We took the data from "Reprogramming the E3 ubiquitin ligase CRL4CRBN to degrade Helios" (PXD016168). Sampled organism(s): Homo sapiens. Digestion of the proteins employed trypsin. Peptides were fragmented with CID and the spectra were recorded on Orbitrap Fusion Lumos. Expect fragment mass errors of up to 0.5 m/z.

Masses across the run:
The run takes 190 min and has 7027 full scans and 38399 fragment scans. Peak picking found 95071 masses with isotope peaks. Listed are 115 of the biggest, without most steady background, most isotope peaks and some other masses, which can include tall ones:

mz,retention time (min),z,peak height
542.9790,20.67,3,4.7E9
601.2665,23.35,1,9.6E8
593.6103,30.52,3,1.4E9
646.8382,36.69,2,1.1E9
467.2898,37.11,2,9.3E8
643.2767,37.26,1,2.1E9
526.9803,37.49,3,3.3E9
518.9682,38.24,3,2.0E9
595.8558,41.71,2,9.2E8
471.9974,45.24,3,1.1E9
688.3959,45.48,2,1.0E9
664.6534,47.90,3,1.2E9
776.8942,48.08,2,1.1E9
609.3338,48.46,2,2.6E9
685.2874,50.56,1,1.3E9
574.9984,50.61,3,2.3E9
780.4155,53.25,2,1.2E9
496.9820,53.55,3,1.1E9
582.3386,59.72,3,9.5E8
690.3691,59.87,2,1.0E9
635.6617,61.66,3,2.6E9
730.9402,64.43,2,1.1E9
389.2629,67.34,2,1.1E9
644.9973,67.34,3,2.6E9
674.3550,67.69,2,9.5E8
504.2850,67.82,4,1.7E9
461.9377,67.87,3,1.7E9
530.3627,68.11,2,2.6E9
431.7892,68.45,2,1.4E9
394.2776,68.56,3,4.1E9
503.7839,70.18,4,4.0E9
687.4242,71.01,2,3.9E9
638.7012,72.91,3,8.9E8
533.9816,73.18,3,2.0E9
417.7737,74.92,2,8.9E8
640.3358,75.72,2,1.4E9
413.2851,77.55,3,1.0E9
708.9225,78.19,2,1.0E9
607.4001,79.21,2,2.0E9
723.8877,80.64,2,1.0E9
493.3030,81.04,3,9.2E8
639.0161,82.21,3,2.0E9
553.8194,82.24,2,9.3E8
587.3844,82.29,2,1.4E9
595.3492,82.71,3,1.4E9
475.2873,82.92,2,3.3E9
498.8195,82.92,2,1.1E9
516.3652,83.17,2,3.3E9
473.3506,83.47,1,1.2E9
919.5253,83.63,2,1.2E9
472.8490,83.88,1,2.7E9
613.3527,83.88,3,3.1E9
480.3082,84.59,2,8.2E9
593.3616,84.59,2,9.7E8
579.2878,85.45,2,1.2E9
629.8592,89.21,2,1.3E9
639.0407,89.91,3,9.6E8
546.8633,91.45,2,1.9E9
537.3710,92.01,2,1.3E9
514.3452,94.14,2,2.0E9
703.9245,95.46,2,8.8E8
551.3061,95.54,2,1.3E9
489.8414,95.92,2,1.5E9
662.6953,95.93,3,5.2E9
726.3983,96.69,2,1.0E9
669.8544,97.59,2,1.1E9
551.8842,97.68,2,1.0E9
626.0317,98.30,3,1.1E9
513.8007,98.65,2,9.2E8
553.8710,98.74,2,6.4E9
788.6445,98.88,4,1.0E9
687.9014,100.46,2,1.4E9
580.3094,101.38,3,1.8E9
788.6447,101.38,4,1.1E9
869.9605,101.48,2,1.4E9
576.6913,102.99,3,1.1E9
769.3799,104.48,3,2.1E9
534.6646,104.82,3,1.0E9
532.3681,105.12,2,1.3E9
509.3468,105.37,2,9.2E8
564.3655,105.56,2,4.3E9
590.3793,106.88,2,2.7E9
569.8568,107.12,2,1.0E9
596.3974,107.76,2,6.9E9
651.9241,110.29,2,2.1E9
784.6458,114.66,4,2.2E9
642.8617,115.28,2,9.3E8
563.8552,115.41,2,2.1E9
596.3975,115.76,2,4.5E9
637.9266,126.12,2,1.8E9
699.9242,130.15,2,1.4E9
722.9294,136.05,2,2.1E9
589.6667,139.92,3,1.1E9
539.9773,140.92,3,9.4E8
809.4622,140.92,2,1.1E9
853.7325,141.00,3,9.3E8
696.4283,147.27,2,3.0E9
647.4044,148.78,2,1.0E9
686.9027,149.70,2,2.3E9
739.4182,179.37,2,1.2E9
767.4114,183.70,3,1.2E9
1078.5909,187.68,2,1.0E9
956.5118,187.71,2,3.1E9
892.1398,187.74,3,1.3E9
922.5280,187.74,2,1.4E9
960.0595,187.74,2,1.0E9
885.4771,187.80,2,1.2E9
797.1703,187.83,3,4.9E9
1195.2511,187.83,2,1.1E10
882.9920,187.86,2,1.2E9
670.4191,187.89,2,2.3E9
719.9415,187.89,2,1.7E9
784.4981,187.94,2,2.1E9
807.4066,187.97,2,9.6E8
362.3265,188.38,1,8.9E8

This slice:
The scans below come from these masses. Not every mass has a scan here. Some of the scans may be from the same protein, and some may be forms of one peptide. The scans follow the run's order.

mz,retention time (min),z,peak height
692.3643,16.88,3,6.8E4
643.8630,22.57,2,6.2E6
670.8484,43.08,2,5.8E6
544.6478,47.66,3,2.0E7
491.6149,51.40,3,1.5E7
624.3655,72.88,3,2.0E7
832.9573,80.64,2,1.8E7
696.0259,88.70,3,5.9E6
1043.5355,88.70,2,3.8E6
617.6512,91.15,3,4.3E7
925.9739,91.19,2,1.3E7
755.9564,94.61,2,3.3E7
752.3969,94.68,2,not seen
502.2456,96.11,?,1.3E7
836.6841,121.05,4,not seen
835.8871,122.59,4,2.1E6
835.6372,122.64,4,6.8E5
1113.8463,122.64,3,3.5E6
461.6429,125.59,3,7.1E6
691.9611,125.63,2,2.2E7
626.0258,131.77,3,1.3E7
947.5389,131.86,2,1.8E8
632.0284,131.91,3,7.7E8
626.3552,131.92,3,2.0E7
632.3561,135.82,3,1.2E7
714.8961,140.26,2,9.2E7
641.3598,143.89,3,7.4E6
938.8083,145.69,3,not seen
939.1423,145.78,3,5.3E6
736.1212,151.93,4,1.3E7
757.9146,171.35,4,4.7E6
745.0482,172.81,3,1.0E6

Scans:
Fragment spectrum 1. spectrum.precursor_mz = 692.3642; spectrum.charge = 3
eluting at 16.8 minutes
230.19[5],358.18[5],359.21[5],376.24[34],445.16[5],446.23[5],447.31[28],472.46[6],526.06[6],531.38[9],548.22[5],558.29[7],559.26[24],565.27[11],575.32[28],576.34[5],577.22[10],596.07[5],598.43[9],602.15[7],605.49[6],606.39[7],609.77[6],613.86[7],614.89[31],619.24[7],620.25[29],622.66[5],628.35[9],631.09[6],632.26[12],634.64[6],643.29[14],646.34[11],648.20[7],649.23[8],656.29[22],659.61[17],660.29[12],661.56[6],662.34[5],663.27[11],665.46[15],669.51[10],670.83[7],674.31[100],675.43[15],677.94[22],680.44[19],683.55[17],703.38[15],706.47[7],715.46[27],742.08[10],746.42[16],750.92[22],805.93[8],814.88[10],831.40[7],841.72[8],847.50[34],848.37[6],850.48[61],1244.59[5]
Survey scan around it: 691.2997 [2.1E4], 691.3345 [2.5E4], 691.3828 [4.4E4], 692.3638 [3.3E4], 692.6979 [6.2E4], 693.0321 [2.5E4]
Identified fragments: [(358.18, "y1-H2O"), (359.21, "y1-NH3"), (376.24, "y1"), (447.31, "y2"), (531.38, "b3"), (558.29, "y3-NH3"), (565.27, "b9 2+"), (575.32, "y3"), (576.34, "y3 isotope"), (613.86, "b10-H2O 2+"), (614.89, "y10 2+"), (628.35, "y4-H2O"), (646.34, "y4"), (656.29, "y11-H2O 2+"), (665.46, "y11 2+"), (677.94, "b11-H2O 2+"), (703.38, "y5"), (706.47, "b12-H2O 2+"), (715.46, "b12 2+"), (742.08, "b13-H2O 2+"), (746.42, "b5"), (750.92, "b13 2+"), (805.93, "b14-H2O 2+"), (814.88, "b14 2+"), (831.40, "y6"), (847.50, "b6"), (848.37, "b6 isotope"), (850.48, "b15 2+"), (1244.59, "b10")]
Potential peptides: {"[+229.1629]-ATESQTPNADQGAQAK[+229.1629]": "near certain, 99%"}

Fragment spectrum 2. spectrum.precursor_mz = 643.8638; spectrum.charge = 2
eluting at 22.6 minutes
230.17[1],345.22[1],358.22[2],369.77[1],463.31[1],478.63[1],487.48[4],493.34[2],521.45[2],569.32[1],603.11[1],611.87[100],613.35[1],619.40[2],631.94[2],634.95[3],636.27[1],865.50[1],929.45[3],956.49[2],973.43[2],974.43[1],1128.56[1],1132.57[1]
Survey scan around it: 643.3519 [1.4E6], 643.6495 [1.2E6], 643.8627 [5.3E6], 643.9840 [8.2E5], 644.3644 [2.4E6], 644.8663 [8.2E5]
Identified fragments: [(463.31, "y2"), (493.34, "a2"), (634.95, "precursor-H2O 2+"), (929.45, "y6")]
Potential peptides: {"[+229.1629]-QYM[+15.9949]GVSK[+229.1629]": "very likely, 90%"}

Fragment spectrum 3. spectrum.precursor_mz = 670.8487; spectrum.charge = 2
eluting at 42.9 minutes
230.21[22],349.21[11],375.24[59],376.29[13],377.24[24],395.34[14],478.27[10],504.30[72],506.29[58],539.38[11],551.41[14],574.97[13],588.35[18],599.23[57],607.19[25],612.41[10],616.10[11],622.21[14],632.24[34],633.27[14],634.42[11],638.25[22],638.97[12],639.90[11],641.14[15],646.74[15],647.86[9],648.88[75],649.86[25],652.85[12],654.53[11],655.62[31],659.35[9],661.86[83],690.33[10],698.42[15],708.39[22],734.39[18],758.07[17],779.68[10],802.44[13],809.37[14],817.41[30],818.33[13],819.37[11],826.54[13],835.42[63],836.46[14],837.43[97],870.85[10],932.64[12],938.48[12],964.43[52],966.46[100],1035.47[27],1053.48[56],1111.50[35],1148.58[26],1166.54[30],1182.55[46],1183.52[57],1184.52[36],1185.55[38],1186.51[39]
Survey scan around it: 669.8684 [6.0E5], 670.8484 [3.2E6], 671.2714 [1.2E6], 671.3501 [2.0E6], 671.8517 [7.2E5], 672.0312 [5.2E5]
Identified fragments: [(349.21, "a1"), (375.24, "y3"), (376.29, "y3 isotope"), (377.24, "b1"), (478.27, "a2"), (504.30, "y4"), (506.29, "b2"), (607.19, "b3"), (633.27, "y5"), (661.86, "precursor-H2O 2+"), (690.33, "b4-H2O"), (708.39, "b4"), (734.39, "y6"), (835.42, "y7"), (836.46, "y7 isotope"), (837.43, "b5"), (938.48, "a6"), (964.43, "y8"), (966.46, "b6"), (1035.47, "b7-H2O"), (1053.48, "b7"), (1148.58, "b8-H2O"), (1166.54, "b8")]
Potential peptides: {"[+229.1629]-FETTEESLR": "near certain, 99%"}

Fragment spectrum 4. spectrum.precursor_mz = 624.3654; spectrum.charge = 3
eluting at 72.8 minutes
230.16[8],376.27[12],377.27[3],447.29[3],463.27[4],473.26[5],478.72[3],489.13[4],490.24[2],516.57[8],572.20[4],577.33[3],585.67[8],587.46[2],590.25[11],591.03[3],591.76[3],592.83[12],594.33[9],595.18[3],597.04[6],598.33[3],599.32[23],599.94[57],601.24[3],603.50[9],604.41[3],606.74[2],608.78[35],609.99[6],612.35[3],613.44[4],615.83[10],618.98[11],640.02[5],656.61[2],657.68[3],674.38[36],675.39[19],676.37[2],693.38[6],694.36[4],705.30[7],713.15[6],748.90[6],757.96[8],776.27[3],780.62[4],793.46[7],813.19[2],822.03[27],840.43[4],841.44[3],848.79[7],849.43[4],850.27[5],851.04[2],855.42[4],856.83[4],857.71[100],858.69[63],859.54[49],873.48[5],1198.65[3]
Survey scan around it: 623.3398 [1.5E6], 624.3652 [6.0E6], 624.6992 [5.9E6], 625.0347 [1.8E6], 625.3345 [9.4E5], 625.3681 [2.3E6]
Identified fragments: [(376.27, "y1"), (377.27, "y1 isotope"), (447.29, "b2"), (463.27, "y2"), (516.57, "y5 2+"), (577.33, "y3"), (590.25, "y6 2+ or b6-H2O 2+"), (594.33, "b3"), (595.18, "b3 isotope"), (599.32, "b6 2+"), (674.38, "y4"), (693.38, "b4"), (713.15, "y8 2+"), (840.43, "b5")]
Potential peptides: {"[+229.1629]-GC[+57.0215]FVFK[+229.1629]PNSK[+229.1629]": "near certain, 99%"}

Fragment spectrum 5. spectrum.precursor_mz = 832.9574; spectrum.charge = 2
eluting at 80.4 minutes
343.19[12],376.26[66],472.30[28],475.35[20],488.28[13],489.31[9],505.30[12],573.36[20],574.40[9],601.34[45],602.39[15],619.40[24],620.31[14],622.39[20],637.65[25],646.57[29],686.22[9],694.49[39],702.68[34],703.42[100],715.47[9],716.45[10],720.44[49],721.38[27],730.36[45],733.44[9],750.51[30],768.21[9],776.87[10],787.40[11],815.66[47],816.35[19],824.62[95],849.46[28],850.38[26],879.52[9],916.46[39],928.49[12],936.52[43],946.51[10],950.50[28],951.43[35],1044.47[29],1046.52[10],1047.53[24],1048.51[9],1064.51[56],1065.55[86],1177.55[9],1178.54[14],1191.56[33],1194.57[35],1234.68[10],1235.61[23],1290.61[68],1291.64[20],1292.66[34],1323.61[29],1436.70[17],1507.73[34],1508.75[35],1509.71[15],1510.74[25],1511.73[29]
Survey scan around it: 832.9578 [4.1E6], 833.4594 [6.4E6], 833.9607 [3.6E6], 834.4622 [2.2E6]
Identified fragments: [(376.26, "y1"), (488.28, "b5"), (505.30, "y2"), (573.36, "a6"), (601.34, "b6"), (602.39, "b6 isotope"), (619.40, "y3"), (646.57, "y10 2+"), (715.47, "b7"), (720.44, "y4"), (721.38, "y4 isotope"), (816.35, "b8"), (849.46, "y5"), (928.49, "b9-NH3"), (950.50, "y6"), (1046.52, "b10"), (1047.53, "y7-NH3"), (1048.51, "y7-NH3 isotope"), (1064.51, "y7"), (1177.55, "y8"), (1234.68, "y9")]
Potential peptides: {"LFIGGLNTETNEK[+229.1629]": "near certain, 99%"}

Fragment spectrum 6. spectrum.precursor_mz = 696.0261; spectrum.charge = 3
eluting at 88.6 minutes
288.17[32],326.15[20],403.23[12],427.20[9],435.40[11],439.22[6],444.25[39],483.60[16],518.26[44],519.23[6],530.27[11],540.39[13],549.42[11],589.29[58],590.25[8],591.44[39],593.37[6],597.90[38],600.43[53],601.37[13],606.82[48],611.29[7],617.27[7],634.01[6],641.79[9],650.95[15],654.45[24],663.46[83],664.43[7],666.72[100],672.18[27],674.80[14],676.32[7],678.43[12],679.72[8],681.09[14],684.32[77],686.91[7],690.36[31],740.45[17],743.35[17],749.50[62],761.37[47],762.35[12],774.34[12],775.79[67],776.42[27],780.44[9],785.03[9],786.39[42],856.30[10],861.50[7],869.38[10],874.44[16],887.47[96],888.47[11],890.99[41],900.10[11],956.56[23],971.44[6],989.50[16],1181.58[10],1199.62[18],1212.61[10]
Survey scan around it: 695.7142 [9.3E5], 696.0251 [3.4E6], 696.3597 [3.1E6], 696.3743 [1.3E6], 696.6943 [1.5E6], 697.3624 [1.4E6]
Identified fragments: [(288.17, "y2"), (403.23, "y3"), (444.25, "a2"), (518.26, "y4"), (519.23, "y4 isotope"), (540.39, "b8-H2O 2+"), (549.42, "b8 2+"), (589.29, "y5"), (590.25, "y5 isotope"), (597.90, "b9-H2O 2+"), (600.43, "y11 2+"), (606.82, "b9 2+"), (641.79, "y12-H2O 2+"), (650.95, "y12 2+"), (654.45, "b10-H2O 2+"), (663.46, "b10 2+"), (690.36, "y6"), (740.45, "b12-H2O 2+"), (743.35, "y14 2+ or y7-H2O"), (749.50, "b12 2+"), (761.37, "y7"), (762.35, "y7 isotope"), (785.03, "b13 2+"), (786.39, "b5"), (869.38, "b6-H2O"), (874.44, "y8"), (887.47, "b6"), (888.47, "b6 isotope"), (890.99, "b15-H2O 2+"), (900.10, "b15 2+"), (956.56, "b16 2+"), (971.44, "y9-H2O"), (989.50, "y9"), (1181.58, "y11-H2O"), (1199.62, "y11"), (1212.61, "b9")]
Potential peptides: {"[+229.1629]-NQEGQTPLDLATADDIR": "near certain, 99%"}

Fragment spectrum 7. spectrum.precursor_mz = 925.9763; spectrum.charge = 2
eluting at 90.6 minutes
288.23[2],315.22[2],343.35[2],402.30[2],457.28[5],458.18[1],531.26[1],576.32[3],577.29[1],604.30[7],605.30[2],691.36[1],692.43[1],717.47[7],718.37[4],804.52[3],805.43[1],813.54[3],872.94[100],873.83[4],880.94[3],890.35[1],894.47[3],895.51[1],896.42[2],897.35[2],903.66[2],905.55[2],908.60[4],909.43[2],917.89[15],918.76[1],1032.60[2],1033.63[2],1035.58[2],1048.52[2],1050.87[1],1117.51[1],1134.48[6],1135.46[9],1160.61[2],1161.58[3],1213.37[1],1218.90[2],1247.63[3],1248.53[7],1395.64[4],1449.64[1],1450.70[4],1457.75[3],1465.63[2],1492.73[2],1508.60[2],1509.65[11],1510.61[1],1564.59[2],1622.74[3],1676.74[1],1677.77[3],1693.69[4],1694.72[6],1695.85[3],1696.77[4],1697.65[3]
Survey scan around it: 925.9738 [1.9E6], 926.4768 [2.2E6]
Identified fragments: [(288.23, "y2"), (315.22, "a1"), (343.35, "b1"), (402.30, "y3"), (457.28, "b2"), (458.18, "b2 isotope"), (531.26, "y4"), (576.32, "a3"), (604.30, "b3"), (605.30, "b3 isotope"), (691.36, "y5"), (717.47, "b4"), (718.37, "b4 isotope"), (804.52, "b5"), (805.43, "b5 isotope"), (917.89, "precursor-NH3 2+"), (1032.60, "b7"), (1033.63, "b7 isotope"), (1134.48, "y9"), (1160.61, "b8"), (1247.63, "y10"), (1508.60, "y12")]
Potential peptides: {"[+229.1629]-INFLSNNQC[+57.0215]ENIR": "near certain, 99%"}

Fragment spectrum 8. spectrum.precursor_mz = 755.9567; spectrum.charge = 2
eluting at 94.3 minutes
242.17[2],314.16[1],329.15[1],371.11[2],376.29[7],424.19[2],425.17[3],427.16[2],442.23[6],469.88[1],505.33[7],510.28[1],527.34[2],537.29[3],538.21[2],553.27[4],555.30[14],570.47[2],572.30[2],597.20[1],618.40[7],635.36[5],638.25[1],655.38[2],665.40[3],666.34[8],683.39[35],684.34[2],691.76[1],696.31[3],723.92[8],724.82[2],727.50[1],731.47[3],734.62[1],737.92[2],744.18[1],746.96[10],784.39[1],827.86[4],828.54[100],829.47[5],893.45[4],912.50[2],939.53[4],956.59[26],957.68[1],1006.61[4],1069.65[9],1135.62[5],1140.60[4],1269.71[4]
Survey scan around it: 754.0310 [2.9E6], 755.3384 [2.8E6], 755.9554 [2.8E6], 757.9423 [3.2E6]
Identified fragments: [(242.17, "b2"), (376.29, "y1"), (424.19, "b4-H2O"), (425.17, "b4-NH3"), (442.23, "b4"), (505.33, "y2"), (527.34, "a5"), (537.29, "b5-H2O"), (555.30, "b5"), (618.40, "y3"), (635.36, "y9 2+"), (665.40, "b6-H2O"), (666.34, "b6-NH3"), (683.39, "b6"), (684.34, "b6 isotope"), (731.47, "y4"), (746.96, "precursor-H2O 2+"), (828.54, "y5"), (829.47, "y5 isotope"), (893.45, "b8"), (939.53, "y6-NH3"), (956.59, "y6"), (957.68, "y6 isotope"), (1006.61, "b9"), (1069.65, "y7"), (1135.62, "b10"), (1140.60, "y8"), (1269.71, "y9")]
Potential peptides: {"LQEALQPILEK[+229.1629]": "near certain, 99%"}

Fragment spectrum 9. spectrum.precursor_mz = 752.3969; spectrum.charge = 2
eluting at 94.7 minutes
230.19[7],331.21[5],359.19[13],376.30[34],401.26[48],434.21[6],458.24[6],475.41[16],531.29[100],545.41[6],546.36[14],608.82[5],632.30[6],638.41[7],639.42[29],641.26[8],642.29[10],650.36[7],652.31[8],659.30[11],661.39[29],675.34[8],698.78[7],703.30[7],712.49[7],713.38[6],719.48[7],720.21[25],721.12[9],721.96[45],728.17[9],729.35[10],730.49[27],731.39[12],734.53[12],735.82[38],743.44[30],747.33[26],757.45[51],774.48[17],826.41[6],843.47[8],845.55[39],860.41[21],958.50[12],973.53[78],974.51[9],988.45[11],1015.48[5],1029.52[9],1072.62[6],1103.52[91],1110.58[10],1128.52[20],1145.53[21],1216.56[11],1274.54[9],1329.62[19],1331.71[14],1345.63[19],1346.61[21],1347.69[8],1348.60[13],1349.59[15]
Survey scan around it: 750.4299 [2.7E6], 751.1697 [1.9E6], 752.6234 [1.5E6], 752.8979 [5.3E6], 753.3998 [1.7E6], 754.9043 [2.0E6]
Identified fragments: [(331.21, "a1"), (359.19, "b1"), (401.26, "y3"), (531.29, "b3"), (632.30, "b4"), (729.35, "b5-H2O"), (743.44, "precursor-H2O 2+"), (747.33, "b5"), (757.45, "y6"), (860.41, "b6"), (973.53, "y8"), (974.51, "y8 isotope"), (988.45, "b7"), (1103.52, "b8"), (1128.52, "y10-NH3"), (1145.53, "y10"), (1216.56, "b9"), (1329.62, "b10")]
Potential peptides: {"[+229.1629]-EGDTDIQDLLR": "near certain, 99%"}

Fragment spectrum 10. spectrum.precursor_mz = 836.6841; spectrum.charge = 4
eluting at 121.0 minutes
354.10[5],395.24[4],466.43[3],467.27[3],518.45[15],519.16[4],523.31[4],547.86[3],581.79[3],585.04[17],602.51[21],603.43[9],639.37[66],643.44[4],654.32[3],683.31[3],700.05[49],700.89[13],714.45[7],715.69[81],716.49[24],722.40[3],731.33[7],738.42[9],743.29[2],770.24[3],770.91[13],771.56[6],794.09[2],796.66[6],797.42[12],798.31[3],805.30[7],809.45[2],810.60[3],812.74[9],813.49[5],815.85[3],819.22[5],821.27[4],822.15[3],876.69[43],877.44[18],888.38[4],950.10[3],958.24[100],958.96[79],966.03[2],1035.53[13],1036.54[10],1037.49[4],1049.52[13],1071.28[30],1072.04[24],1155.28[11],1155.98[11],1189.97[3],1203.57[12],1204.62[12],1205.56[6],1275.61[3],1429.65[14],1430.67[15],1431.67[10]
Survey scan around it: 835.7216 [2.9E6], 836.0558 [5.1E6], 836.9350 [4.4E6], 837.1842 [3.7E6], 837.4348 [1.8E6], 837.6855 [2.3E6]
Identified fragments: [(466.43, "y4"), (518.45, "y10 2+"), (523.31, "y5"), (602.51, "y12 2+ or b3-H2O"), (643.44, "b10 2+"), (683.31, "y6"), (700.05, "b11 2+"), (715.69, "y14 2+"), (731.33, "b4-H2O"), (812.74, "b13 2+"), (876.69, "b14 2+"), (958.24, "b15 2+"), (1035.53, "y10"), (1036.54, "y10 isotope"), (1071.28, "b17 2+"), (1155.28, "b19 2+"), (1203.57, "y12"), (1429.65, "y14"), (1430.67, "b25-H2O 2+")]
Potential peptides: {"[+229.1629]-SFREPAPAEALPQQYPEPAPAALC[+57.0215]GPPPR": "very likely, 90%"}

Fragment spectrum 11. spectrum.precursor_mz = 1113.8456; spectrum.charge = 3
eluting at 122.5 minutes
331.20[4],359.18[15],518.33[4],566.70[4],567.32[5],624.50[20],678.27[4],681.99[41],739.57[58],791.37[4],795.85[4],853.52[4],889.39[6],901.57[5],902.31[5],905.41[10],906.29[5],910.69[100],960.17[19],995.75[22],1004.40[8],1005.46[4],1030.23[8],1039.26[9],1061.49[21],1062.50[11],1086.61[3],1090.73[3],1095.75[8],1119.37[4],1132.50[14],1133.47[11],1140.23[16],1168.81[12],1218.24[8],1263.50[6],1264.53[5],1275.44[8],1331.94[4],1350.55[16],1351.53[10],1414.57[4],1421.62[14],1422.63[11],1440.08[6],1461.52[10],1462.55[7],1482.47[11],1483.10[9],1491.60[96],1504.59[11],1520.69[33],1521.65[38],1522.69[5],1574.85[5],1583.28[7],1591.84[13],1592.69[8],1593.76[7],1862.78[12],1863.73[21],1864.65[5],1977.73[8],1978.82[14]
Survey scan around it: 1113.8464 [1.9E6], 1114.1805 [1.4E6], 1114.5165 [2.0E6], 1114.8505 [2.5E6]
Identified fragments: [(331.20, "a1"), (359.18, "b1"), (624.50, "b10 2+"), (678.27, "y6"), (681.99, "b11 2+"), (739.57, "b12 2+"), (791.37, "y7"), (795.85, "b13 2+"), (901.57, "b15-H2O 2+"), (905.41, "y8"), (906.29, "y8 isotope"), (910.69, "b15 2+"), (960.17, "b16 2+"), (995.75, "b17 2+"), (1004.40, "y9"), (1005.46, "y9 isotope"), (1030.23, "b18-H2O 2+ or b18-NH3 2+"), (1039.26, "b18 2+"), (1061.49, "y10"), (1062.50, "y10 isotope"), (1132.50, "y11 or b9"), (1140.23, "b20 2+"), (1168.81, "b21 2+"), (1218.24, "b22 2+"), (1263.50, "y12"), (1264.53, "y12 isotope"), (1275.44, "b23 2+"), (1350.55, "y13"), (1351.53, "y13 isotope"), (1414.57, "y27 2+"), (1421.62, "y14"), (1422.63, "y14 isotope"), (1440.08, "b26 2+"), (1491.60, "y29 2+"), (1504.59, "b27 2+"), (1520.69, "y15"), (1521.65, "y15 isotope"), (1583.28, "b29 2+"), (1862.78, "y18"), (1977.73, "y19")]
Potential peptides: {"[+229.1629]-EPGGGSFRDDDDINDVASMAGVNLSEESAR": "near certain, 99%"}

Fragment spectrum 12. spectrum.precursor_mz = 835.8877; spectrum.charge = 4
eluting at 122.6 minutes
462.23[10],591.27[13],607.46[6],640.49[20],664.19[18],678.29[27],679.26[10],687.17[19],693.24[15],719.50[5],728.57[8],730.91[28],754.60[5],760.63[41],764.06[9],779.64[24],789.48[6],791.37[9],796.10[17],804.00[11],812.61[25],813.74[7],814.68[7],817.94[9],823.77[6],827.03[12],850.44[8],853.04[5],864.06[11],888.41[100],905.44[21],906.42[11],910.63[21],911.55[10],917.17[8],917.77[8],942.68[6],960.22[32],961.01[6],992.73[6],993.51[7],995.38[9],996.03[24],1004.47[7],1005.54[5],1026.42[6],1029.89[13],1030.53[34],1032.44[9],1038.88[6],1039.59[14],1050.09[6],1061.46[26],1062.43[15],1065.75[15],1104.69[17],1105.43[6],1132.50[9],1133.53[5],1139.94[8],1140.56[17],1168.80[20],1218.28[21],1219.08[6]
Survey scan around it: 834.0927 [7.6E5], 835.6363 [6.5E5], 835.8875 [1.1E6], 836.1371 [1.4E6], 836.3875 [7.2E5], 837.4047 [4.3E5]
Identified fragments: [(462.23, "y4"), (591.27, "y5"), (678.29, "y6"), (679.26, "y6 isotope"), (760.63, "y15 2+"), (791.37, "y7"), (796.10, "b13 2+"), (853.04, "b14 2+"), (905.44, "y8"), (906.42, "y8 isotope"), (910.63, "b15 2+"), (960.22, "b16 2+"), (995.38, "b17 2+"), (1004.47, "y9"), (1005.54, "y9 isotope"), (1061.46, "y10"), (1062.43, "y10 isotope"), (1104.69, "y21 2+ or b19 2+"), (1132.50, "y11 or b9"), (1139.94, "b20 2+"), (1168.80, "b21 2+"), (1218.28, "b22 2+")]
Potential peptides: {"[+229.1629]-EPGGGSFRDDDDINDVASMAGVNLSEESAR picked at isotope +1": "near certain, 98%"}

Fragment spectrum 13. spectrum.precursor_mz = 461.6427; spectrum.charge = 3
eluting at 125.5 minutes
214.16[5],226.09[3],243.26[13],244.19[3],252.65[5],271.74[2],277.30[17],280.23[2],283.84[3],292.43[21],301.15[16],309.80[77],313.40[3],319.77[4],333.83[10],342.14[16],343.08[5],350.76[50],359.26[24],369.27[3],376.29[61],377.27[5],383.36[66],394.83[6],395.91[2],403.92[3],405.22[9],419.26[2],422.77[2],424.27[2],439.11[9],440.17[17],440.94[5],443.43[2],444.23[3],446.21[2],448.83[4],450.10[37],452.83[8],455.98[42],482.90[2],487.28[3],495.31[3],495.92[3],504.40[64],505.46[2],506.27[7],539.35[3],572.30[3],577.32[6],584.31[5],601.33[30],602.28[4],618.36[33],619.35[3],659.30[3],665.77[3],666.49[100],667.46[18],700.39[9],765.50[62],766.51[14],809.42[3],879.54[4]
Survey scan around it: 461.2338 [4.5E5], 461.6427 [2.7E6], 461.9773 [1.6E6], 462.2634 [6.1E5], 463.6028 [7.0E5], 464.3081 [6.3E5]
Identified fragments: [(277.30, "b3 2+"), (309.80, "y3 2+"), (333.83, "b4 2+"), (359.26, "y4 2+ or y1-NH3"), (376.29, "y1"), (377.27, "y1 isotope"), (383.36, "b5 2+"), (440.17, "b6 2+"), (455.98, "precursor-H2O 3+"), (487.28, "y2-NH3"), (504.40, "y2 or b7 2+"), (601.33, "y3-NH3"), (602.28, "y3-NH3 isotope"), (618.36, "y3"), (619.35, "y3 isotope"), (666.49, "b4"), (667.46, "b4 isotope"), (700.39, "y4-NH3"), (765.50, "b5"), (766.51, "b5 isotope"), (879.54, "b6")]
Potential peptides: {"[+229.1629]-LLPLVNQK[+229.1629]": "near certain, 99%"}

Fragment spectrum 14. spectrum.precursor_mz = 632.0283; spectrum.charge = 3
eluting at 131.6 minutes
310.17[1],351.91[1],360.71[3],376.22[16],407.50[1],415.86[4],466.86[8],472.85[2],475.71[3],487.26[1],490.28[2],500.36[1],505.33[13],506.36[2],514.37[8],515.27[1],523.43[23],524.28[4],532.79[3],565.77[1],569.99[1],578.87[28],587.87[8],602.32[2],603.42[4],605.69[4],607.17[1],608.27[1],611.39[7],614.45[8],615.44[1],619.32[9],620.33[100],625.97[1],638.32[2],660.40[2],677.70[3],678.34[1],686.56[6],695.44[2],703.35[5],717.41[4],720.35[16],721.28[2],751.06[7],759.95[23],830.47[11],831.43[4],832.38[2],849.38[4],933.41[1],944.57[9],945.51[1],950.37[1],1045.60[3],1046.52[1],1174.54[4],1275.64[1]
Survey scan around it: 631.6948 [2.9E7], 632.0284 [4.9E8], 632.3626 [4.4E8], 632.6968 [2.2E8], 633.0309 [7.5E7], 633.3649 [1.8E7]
Relative to scan 5, this peptide measures about 229.16 Da heavier. Shared peaks include that scan's y1, y2, y3, y4 and y5. Shifted by that mass: that scan's b5 to 717.41, b6 to 830.47, b7 to 944.57, b8 to 1045.60, b10 to 1275.64.
Identified fragments: [(360.71, "y4 2+"), (376.22, "y1"), (415.86, "b6 2+"), (466.86, "y6-H2O 2+"), (475.71, "y6 2+"), (505.33, "y2"), (506.36, "y2 isotope"), (514.37, "b8-H2O 2+"), (523.43, "b8 2+"), (532.79, "y7 2+"), (578.87, "b9-H2O 2+"), (587.87, "b9 2+"), (603.42, "b3"), (619.32, "y3"), (686.56, "b11-H2O 2+"), (717.41, "b5"), (720.35, "y4"), (721.28, "y4 isotope"), (751.06, "b12-H2O 2+"), (759.95, "b12 2+"), (830.47, "b6"), (849.38, "y5"), (944.57, "b7"), (945.51, "b7 isotope"), (1045.60, "b8"), (1046.52, "b8 isotope"), (1174.54, "b9"), (1275.64, "b10")]
Potential peptides: {"[+229.1629]-LFIGGLNTETNEK[+229.1629]": "near certain, 99%"}

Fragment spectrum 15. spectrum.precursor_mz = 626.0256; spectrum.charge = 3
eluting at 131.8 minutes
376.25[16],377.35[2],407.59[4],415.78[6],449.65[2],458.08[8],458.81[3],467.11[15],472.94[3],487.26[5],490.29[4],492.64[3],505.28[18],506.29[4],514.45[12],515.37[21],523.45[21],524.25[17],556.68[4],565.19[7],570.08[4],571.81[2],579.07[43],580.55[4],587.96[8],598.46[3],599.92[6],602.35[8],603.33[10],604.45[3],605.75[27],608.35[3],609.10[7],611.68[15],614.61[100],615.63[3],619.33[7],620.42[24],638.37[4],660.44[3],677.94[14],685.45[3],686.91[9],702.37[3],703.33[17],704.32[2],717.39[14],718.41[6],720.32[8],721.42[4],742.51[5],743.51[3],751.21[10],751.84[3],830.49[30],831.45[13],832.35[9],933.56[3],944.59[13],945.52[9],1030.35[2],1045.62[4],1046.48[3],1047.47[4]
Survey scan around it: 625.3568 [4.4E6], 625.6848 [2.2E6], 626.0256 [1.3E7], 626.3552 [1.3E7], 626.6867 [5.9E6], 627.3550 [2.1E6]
Compared with scan 14, this peptide measures about 18.01 Da lighter. Shared peaks include scan 14's b5, b6, b6 2+, b7, y1, y2, y3 and y4. Shifted by that mass, divided by the ion's charge: that scan's b8 2+ to 514.45, b9 2+ to 579.07, b12 2+ to 751.21, y6 2+ to 467.11.
Identified fragments: [(376.25, "y1"), (377.35, "y1 isotope"), (415.78, "b6 2+"), (467.11, "y6 2+"), (487.26, "y2-H2O"), (490.29, "b2"), (505.28, "y2"), (506.29, "y2 isotope"), (514.45, "b8 2+"), (579.07, "b9 2+"), (602.35, "y3-NH3"), (603.33, "b3"), (604.45, "b3 isotope"), (619.33, "y3"), (660.44, "b4"), (702.37, "y4-H2O"), (703.33, "y4-NH3"), (704.32, "y4-NH3 isotope"), (717.39, "b5"), (718.41, "b5 isotope"), (720.32, "y4"), (721.42, "y4 isotope"), (751.21, "b12 2+"), (830.49, "b6"), (944.59, "b7"), (945.52, "b7 isotope")]
Potential peptides: {"[+229.1629]-LFIGGLNT[-18.0106]ETNEK[+229.1629]": "likely, 65%", "[+229.1629]-LFIGGLNTET[-18.0106]NEK[+229.1629]": "long shot, 15%", "[+229.1629]-LFIGGLNTE[-18.0106]TNEK[+229.1629]": "long shot, 10%"}
The site of the modification is ambiguous.

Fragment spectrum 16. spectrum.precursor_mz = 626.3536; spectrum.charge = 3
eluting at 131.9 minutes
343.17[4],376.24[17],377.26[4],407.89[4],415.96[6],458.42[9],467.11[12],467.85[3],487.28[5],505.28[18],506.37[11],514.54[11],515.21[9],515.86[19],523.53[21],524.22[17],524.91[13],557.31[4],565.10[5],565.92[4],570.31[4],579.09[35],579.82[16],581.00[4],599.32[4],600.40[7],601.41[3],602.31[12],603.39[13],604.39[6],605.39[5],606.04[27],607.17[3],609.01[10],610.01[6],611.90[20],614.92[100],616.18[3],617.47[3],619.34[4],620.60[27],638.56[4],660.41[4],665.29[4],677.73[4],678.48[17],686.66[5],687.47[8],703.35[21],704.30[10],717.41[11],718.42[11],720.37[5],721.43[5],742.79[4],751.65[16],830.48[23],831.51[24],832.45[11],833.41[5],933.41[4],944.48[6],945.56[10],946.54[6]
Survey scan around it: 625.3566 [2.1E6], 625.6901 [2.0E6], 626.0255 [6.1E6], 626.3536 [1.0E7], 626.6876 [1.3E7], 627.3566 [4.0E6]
Identified fragments: -
Potential peptides: no peptide assigned

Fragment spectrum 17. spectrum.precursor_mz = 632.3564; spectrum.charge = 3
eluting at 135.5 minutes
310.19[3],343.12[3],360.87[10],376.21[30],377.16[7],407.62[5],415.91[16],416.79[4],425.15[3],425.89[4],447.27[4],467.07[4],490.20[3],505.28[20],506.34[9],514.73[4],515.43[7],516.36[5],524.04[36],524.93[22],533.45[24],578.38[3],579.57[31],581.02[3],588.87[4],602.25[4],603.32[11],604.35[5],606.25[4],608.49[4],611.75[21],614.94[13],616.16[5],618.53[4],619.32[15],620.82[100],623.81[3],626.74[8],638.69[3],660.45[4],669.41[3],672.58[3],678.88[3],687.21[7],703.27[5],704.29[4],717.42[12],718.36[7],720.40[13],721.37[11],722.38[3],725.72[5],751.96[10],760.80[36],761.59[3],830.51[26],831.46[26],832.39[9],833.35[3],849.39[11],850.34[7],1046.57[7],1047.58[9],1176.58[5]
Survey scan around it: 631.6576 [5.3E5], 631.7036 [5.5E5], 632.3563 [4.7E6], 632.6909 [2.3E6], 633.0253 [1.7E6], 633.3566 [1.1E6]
Relative to scan 14, the neutral mass is about 0.98 Da heavier. The peaks in common include that scan's b6, b6 2+, y1, y2, y3, y4, y4 2+ and y5.
Identified fragments: [(310.19, "y3 2+"), (343.12, "b1"), (360.87, "y4 2+"), (376.21, "y1"), (377.16, "y1 isotope"), (415.91, "b6 2+"), (425.15, "y5 2+"), (490.20, "b2"), (505.28, "y2"), (506.34, "y2 isotope"), (514.73, "b8-H2O 2+"), (524.04, "b8 2+"), (533.45, "y7 2+"), (579.57, "b9-H2O 2+"), (603.32, "b3"), (604.35, "b3 isotope"), (619.32, "y3"), (660.45, "b4"), (717.42, "b5"), (718.36, "b5 isotope"), (720.40, "y4"), (760.80, "b12 2+"), (830.51, "b6"), (849.39, "y5"), (850.34, "y5 isotope"), (1046.57, "b8")]
Potential peptides: {"[+229.1629]-LFIGGLN[+0.9840]TETNEK[+229.1629]": "very likely, 90%"}

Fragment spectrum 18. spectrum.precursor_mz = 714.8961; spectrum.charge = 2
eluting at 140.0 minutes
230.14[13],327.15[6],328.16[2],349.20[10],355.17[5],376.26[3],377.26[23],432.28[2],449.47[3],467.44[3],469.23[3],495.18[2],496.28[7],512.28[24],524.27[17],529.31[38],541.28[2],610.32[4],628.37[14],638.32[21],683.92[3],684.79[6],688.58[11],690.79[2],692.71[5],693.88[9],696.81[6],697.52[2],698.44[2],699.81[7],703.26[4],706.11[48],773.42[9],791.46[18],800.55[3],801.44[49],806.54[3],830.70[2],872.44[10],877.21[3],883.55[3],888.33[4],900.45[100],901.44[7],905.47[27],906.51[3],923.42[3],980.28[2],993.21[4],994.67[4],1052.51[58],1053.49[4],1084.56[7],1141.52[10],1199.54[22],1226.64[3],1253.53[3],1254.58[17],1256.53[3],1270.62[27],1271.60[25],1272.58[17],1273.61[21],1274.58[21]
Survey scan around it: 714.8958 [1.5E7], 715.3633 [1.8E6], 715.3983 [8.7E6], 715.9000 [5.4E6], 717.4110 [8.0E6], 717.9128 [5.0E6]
Identified fragments: [(327.15, "y3-H2O"), (349.20, "a1"), (377.26, "b1"), (432.28, "y4"), (496.28, "a2"), (512.28, "y5-NH3"), (524.27, "b2"), (529.31, "y5"), (628.37, "y6"), (638.32, "b3"), (706.11, "precursor-H2O 2+"), (773.42, "a4 or y7-H2O"), (791.46, "y7"), (801.44, "b4"), (872.44, "a5"), (883.55, "b5-NH3"), (900.45, "b5"), (901.44, "b5 isotope"), (905.47, "y8"), (906.51, "y8 isotope"), (1052.51, "y9"), (1053.49, "y9 isotope"), (1084.56, "b7"), (1141.52, "b8"), (1226.64, "a9"), (1254.58, "b9")]
Potential peptides: {"[+229.1629]-FFNYVPSGIR": "near certain, 99%"}

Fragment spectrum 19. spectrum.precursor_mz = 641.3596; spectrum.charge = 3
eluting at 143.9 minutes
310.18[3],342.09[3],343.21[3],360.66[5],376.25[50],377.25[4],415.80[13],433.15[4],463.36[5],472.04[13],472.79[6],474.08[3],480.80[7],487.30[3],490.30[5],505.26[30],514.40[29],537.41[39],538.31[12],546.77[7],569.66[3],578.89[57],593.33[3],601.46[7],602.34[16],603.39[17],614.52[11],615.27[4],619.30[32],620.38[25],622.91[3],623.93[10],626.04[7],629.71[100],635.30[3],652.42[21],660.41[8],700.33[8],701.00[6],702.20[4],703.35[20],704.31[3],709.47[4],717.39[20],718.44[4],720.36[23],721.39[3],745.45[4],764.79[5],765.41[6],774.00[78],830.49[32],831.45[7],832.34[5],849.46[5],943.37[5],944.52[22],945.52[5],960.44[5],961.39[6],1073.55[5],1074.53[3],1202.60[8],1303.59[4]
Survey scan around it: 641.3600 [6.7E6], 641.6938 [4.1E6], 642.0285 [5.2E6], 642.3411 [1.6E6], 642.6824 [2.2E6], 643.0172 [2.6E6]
Compared with scan 14, the neutral mass is about 27.99 Da heavier. Recurring here: scan 14's b6 2+, b7, y1, y2, y3, y4, y4 2+ and y5. Shifted by that mass, divided by the ion's charge: scan 14's b8 to 1073.55, b8 2+ to 537.41, b9 to 1202.60, b10 to 1303.59, b12 2+ to 774.00.
Identified fragments: [(310.18, "y3 2+"), (343.21, "b1"), (360.66, "y4 2+"), (376.25, "y1"), (377.25, "y1 isotope"), (415.80, "b6 2+"), (487.30, "y2-H2O"), (490.30, "b2"), (505.26, "y2"), (537.41, "b8 2+"), (546.77, "y7 2+"), (603.39, "b3 or y8 2+"), (619.30, "y3"), (652.42, "b10 2+"), (700.33, "b11-H2O 2+ or b5-NH3"), (703.35, "y4-NH3"), (704.31, "y4-NH3 isotope"), (709.47, "b11 2+"), (717.39, "b5"), (718.44, "b5 isotope"), (720.36, "y4"), (721.39, "y4 isotope"), (774.00, "b12 2+"), (830.49, "b6"), (849.46, "y5"), (944.52, "b7"), (945.52, "b7 isotope"), (960.44, "y6-H2O"), (961.39, "y6-NH3"), (1073.55, "b8"), (1202.60, "b9"), (1303.59, "b10")]
Potential peptides: {"[+229.1629]-LFIGGLNT[+27.9949]ETNEK[+229.1629]": "very likely, 90%"}

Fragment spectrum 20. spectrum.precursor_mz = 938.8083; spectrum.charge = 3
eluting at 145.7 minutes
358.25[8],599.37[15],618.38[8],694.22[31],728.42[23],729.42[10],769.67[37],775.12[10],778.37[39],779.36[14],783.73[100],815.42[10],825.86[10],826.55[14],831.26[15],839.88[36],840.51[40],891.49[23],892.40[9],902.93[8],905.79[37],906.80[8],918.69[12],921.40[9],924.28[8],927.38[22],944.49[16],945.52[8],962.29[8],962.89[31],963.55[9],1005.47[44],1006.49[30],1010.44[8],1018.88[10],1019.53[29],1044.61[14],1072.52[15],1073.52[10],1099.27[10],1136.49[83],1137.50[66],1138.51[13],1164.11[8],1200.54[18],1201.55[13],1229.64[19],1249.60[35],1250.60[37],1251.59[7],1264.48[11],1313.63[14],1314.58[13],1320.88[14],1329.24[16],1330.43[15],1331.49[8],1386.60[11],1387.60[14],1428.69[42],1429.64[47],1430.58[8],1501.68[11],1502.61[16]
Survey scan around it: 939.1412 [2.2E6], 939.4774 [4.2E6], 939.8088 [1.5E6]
Identified fragments: [(358.25, "b1"), (599.37, "b3"), (618.38, "y5"), (694.22, "y11 2+"), (728.42, "b4"), (729.42, "b4 isotope"), (778.37, "y6"), (779.36, "y6 isotope"), (783.73, "b11 2+"), (815.42, "b5"), (839.88, "b12 2+"), (891.49, "y7"), (892.40, "y7 isotope"), (905.79, "b13 2+"), (944.49, "b6"), (945.52, "b6 isotope"), (962.89, "b14 2+"), (1005.47, "y8"), (1006.49, "y8 isotope"), (1018.88, "b15 2+"), (1072.52, "b7"), (1073.52, "b7 isotope"), (1099.27, "b16 2+"), (1136.49, "y9"), (1137.50, "y9 isotope"), (1200.54, "b8"), (1201.55, "b8 isotope"), (1249.60, "y10"), (1264.48, "b19 2+"), (1313.63, "b9"), (1314.58, "b9 isotope"), (1320.88, "b20 2+"), (1386.60, "y11"), (1428.69, "b10"), (1501.68, "y12")]
Potential peptides: {"[+229.1629]-QLQESEQQLDHLMNIC[+57.0215]TTQLR": "near certain, 99%"}

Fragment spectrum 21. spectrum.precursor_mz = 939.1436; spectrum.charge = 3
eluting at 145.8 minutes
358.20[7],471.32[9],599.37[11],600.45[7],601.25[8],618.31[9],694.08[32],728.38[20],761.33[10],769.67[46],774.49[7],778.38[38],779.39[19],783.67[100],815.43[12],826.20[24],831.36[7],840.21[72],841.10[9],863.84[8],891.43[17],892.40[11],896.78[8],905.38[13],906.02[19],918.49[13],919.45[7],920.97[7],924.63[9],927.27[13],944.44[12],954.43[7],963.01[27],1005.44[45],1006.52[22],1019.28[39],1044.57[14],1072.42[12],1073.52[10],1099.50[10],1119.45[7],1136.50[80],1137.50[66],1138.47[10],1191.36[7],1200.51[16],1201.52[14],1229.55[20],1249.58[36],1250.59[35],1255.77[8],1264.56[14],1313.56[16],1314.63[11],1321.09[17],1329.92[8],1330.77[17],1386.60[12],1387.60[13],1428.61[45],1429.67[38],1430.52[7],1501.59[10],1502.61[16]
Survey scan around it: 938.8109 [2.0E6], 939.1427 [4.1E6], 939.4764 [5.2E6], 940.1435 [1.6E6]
Identified fragments: [(358.20, "b1"), (471.32, "b2"), (599.37, "b3"), (618.31, "y5"), (694.08, "y11 2+"), (728.38, "b4"), (761.33, "y6-NH3"), (778.38, "y6"), (779.39, "y6 isotope"), (783.67, "b11 2+"), (815.43, "b5"), (831.36, "b12-H2O 2+"), (840.21, "b12 2+"), (891.43, "y7"), (892.40, "y7 isotope"), (896.78, "b13-H2O 2+"), (906.02, "b13 2+"), (944.44, "b6"), (963.01, "b14 2+"), (1005.44, "y8"), (1006.52, "y8 isotope"), (1019.28, "b15 2+"), (1044.57, "y17 2+"), (1072.42, "b7"), (1073.52, "b7 isotope"), (1099.50, "b16 2+"), (1119.45, "y9-NH3"), (1136.50, "y9"), (1137.50, "y9 isotope"), (1200.51, "b18 2+"), (1229.55, "y20 2+"), (1249.58, "y10"), (1250.59, "y10 isotope"), (1255.77, "b19-H2O 2+"), (1264.56, "b19 2+"), (1321.09, "b20 2+"), (1386.60, "y11"), (1387.60, "y11 isotope"), (1501.59, "y12")]
Potential peptides: {"[+229.1629]-QLQESEQQ[+0.9840]LDHLMNIC[+57.0215]TTQLR": "toss-up, 40%", "[+229.1629]-QLQESEQ[+0.9840]QLDHLMNIC[+57.0215]TTQLR": "long shot, 30%", "[+229.1629]-QLQESEQQLDHLMN[+0.9840]IC[+57.0215]TTQLR": "long shot, 15%"}

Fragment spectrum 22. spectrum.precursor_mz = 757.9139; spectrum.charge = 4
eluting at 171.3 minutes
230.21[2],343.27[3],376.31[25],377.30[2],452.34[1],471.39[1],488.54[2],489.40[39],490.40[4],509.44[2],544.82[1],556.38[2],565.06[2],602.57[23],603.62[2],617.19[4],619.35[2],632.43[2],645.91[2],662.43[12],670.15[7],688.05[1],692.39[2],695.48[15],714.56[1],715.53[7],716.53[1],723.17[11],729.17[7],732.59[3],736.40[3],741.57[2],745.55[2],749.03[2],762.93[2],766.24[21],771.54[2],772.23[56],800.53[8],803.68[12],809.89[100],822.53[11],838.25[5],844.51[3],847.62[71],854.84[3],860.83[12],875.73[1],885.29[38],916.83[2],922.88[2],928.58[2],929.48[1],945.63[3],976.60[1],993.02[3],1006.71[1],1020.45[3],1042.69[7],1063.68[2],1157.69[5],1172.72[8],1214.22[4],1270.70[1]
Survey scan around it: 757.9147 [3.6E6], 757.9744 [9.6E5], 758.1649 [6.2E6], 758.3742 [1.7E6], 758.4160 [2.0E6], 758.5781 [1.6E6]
Identified fragments: [(376.31, "y1"), (377.30, "y1 isotope"), (489.40, "y2"), (490.40, "y2 isotope"), (602.57, "y3"), (603.62, "y3 isotope"), (662.43, "b16 3+"), (695.48, "b17 3+"), (715.53, "y4"), (716.53, "y4 isotope"), (723.17, "b18-H2O 3+"), (766.24, "y11 2+"), (772.23, "b19 3+"), (809.89, "b20 3+"), (844.51, "y5"), (847.62, "y12 2+"), (885.29, "b22 3+"), (945.63, "y6"), (993.02, "b16 2+"), (1042.69, "b17 2+"), (1157.69, "b19 2+"), (1214.22, "b20 2+")]
Potential peptides: {"[+229.1629]-GGLVPLHNAC[+57.0215]SYGHYEVTELLLK[+229.1629]": "near certain, 99%"}

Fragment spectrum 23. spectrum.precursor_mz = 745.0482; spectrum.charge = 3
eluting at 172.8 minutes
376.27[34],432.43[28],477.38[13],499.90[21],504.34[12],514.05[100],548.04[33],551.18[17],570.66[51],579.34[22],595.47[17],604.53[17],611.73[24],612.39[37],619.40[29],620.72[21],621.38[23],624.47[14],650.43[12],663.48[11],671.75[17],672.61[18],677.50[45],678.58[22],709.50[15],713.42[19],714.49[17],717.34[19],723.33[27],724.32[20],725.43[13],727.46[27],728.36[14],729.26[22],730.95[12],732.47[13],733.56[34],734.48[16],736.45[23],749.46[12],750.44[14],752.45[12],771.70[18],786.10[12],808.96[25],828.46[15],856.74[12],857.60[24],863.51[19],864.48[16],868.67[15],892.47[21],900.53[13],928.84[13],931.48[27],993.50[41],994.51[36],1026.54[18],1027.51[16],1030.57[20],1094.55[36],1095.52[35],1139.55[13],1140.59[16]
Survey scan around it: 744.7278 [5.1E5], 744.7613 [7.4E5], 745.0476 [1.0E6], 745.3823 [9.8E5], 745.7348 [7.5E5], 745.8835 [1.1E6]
Identified fragments: [(432.43, "b4 2+"), (514.05, "b5 2+"), (548.04, "y9 2+"), (570.66, "b6 2+"), (579.34, "y4"), (604.53, "y10 2+"), (677.50, "b3"), (749.46, "y6"), (863.51, "b4"), (993.50, "y8"), (1026.54, "b5"), (1094.55, "y9"), (1139.55, "b6")]
Potential peptides: {"[+229.1629]-HFYWYLTN[+0.9840]EGIQYLR": "very likely, 95%"}

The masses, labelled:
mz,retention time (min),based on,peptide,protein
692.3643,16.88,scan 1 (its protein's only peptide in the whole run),[+229.1629]-ATESQTPNADQGAQAK[+229.1629],TRO (rests on one peptide)
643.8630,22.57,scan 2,[+229.1629]-QYM[+15.9949]GVSK[+229.1629],UTP4
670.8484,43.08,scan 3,[+229.1629]-FETTEESLR,HNRNPA2B1
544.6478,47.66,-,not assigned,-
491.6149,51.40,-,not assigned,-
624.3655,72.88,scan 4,[+229.1629]-GC[+57.0215]FVFK[+229.1629]PNSK[+229.1629],ORC3
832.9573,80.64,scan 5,LFIGGLNTETNEK[+229.1629],RBMX (or a close relative)
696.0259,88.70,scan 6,[+229.1629]-NQEGQTPLDLATADDIR,TNKS
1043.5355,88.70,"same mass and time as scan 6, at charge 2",[+229.1629]-NQEGQTPLDLATADDIR,TNKS
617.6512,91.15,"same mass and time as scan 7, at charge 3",[+229.1629]-INFLSNNQC[+57.0215]ENIR,ORC3
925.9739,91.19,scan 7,[+229.1629]-INFLSNNQC[+57.0215]ENIR,ORC3
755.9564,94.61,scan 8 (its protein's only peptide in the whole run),LQEALQPILEK[+229.1629],RGS14 (rests on one peptide)
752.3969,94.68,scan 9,[+229.1629]-EGDTDIQDLLR,TNKS
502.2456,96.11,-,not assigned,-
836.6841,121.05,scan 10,[+229.1629]-SFREPAPAEALPQQYPEPAPAALC[+57.0215]GPPPR,IRF2BP1
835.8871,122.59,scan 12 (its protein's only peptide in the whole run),[+229.1629]-EPGGGSFRDDDDINDVASMAGVNLSEESAR picked at isotope +1,TAF4 (rests on one peptide)
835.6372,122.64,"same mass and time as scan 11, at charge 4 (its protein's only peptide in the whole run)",[+229.1629]-EPGGGSFRDDDDINDVASMAGVNLSEESAR,TAF4 (rests on one peptide)
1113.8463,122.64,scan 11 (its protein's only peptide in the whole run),[+229.1629]-EPGGGSFRDDDDINDVASMAGVNLSEESAR,TAF4 (rests on one peptide)
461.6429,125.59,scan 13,[+229.1629]-LLPLVNQK[+229.1629],C11orf54
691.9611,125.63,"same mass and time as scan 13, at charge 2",[+229.1629]-LLPLVNQK[+229.1629],C11orf54
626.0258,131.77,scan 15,[+229.1629]-LFIGGLNT[-18.0106]ETNEK[+229.1629] (site uncertain),RBMX (or a close relative)
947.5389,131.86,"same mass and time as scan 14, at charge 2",[+229.1629]-LFIGGLNTETNEK[+229.1629],RBMX (or a close relative)
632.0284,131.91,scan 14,[+229.1629]-LFIGGLNTETNEK[+229.1629],RBMX (or a close relative)
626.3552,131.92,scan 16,not assigned,-
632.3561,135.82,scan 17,[+229.1629]-LFIGGLN[+0.9840]TETNEK[+229.1629],RBMX (or a close relative)
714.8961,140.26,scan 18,[+229.1629]-FFNYVPSGIR,UTP4
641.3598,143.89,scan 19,[+229.1629]-LFIGGLNT[+27.9949]ETNEK[+229.1629],RBMX (or a close relative)
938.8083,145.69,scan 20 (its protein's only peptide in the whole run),[+229.1629]-QLQESEQQLDHLMNIC[+57.0215]TTQLR,E2F1 (rests on one peptide)
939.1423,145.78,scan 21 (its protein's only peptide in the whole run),[+229.1629]-QLQESEQQ[+0.9840]LDHLMNIC[+57.0215]TTQLR (uncertain),E2F1 (rests on one peptide)
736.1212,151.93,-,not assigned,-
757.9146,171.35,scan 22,[+229.1629]-GGLVPLHNAC[+57.0215]SYGHYEVTELLLK[+229.1629],TNKS
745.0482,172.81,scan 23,[+229.1629]-HFYWYLTN[+0.9840]EGIQYLR,RPS10

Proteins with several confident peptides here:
- Scans 2 and 18: 2 peptides of U3 small nucleolar RNA-associated protein 4 homolog (UTP4, Q969X6). These scans cover residues 11-20 and 187-193 of its 686 residues.
- Scans 4 and 7: 2 peptides of Origin recognition complex subunit 3 (ORC3, Q9UBD5). These scans cover residues 9-18 and 355-367 of its 711 residues.
- Scans 6, 9 and 22: 3 peptides of Poly [ADP-ribose] polymerase tankyrase-1 (TNKS, O95271). These scans cover residues 401-423, 792-802 and 933-949 of its 1327 residues.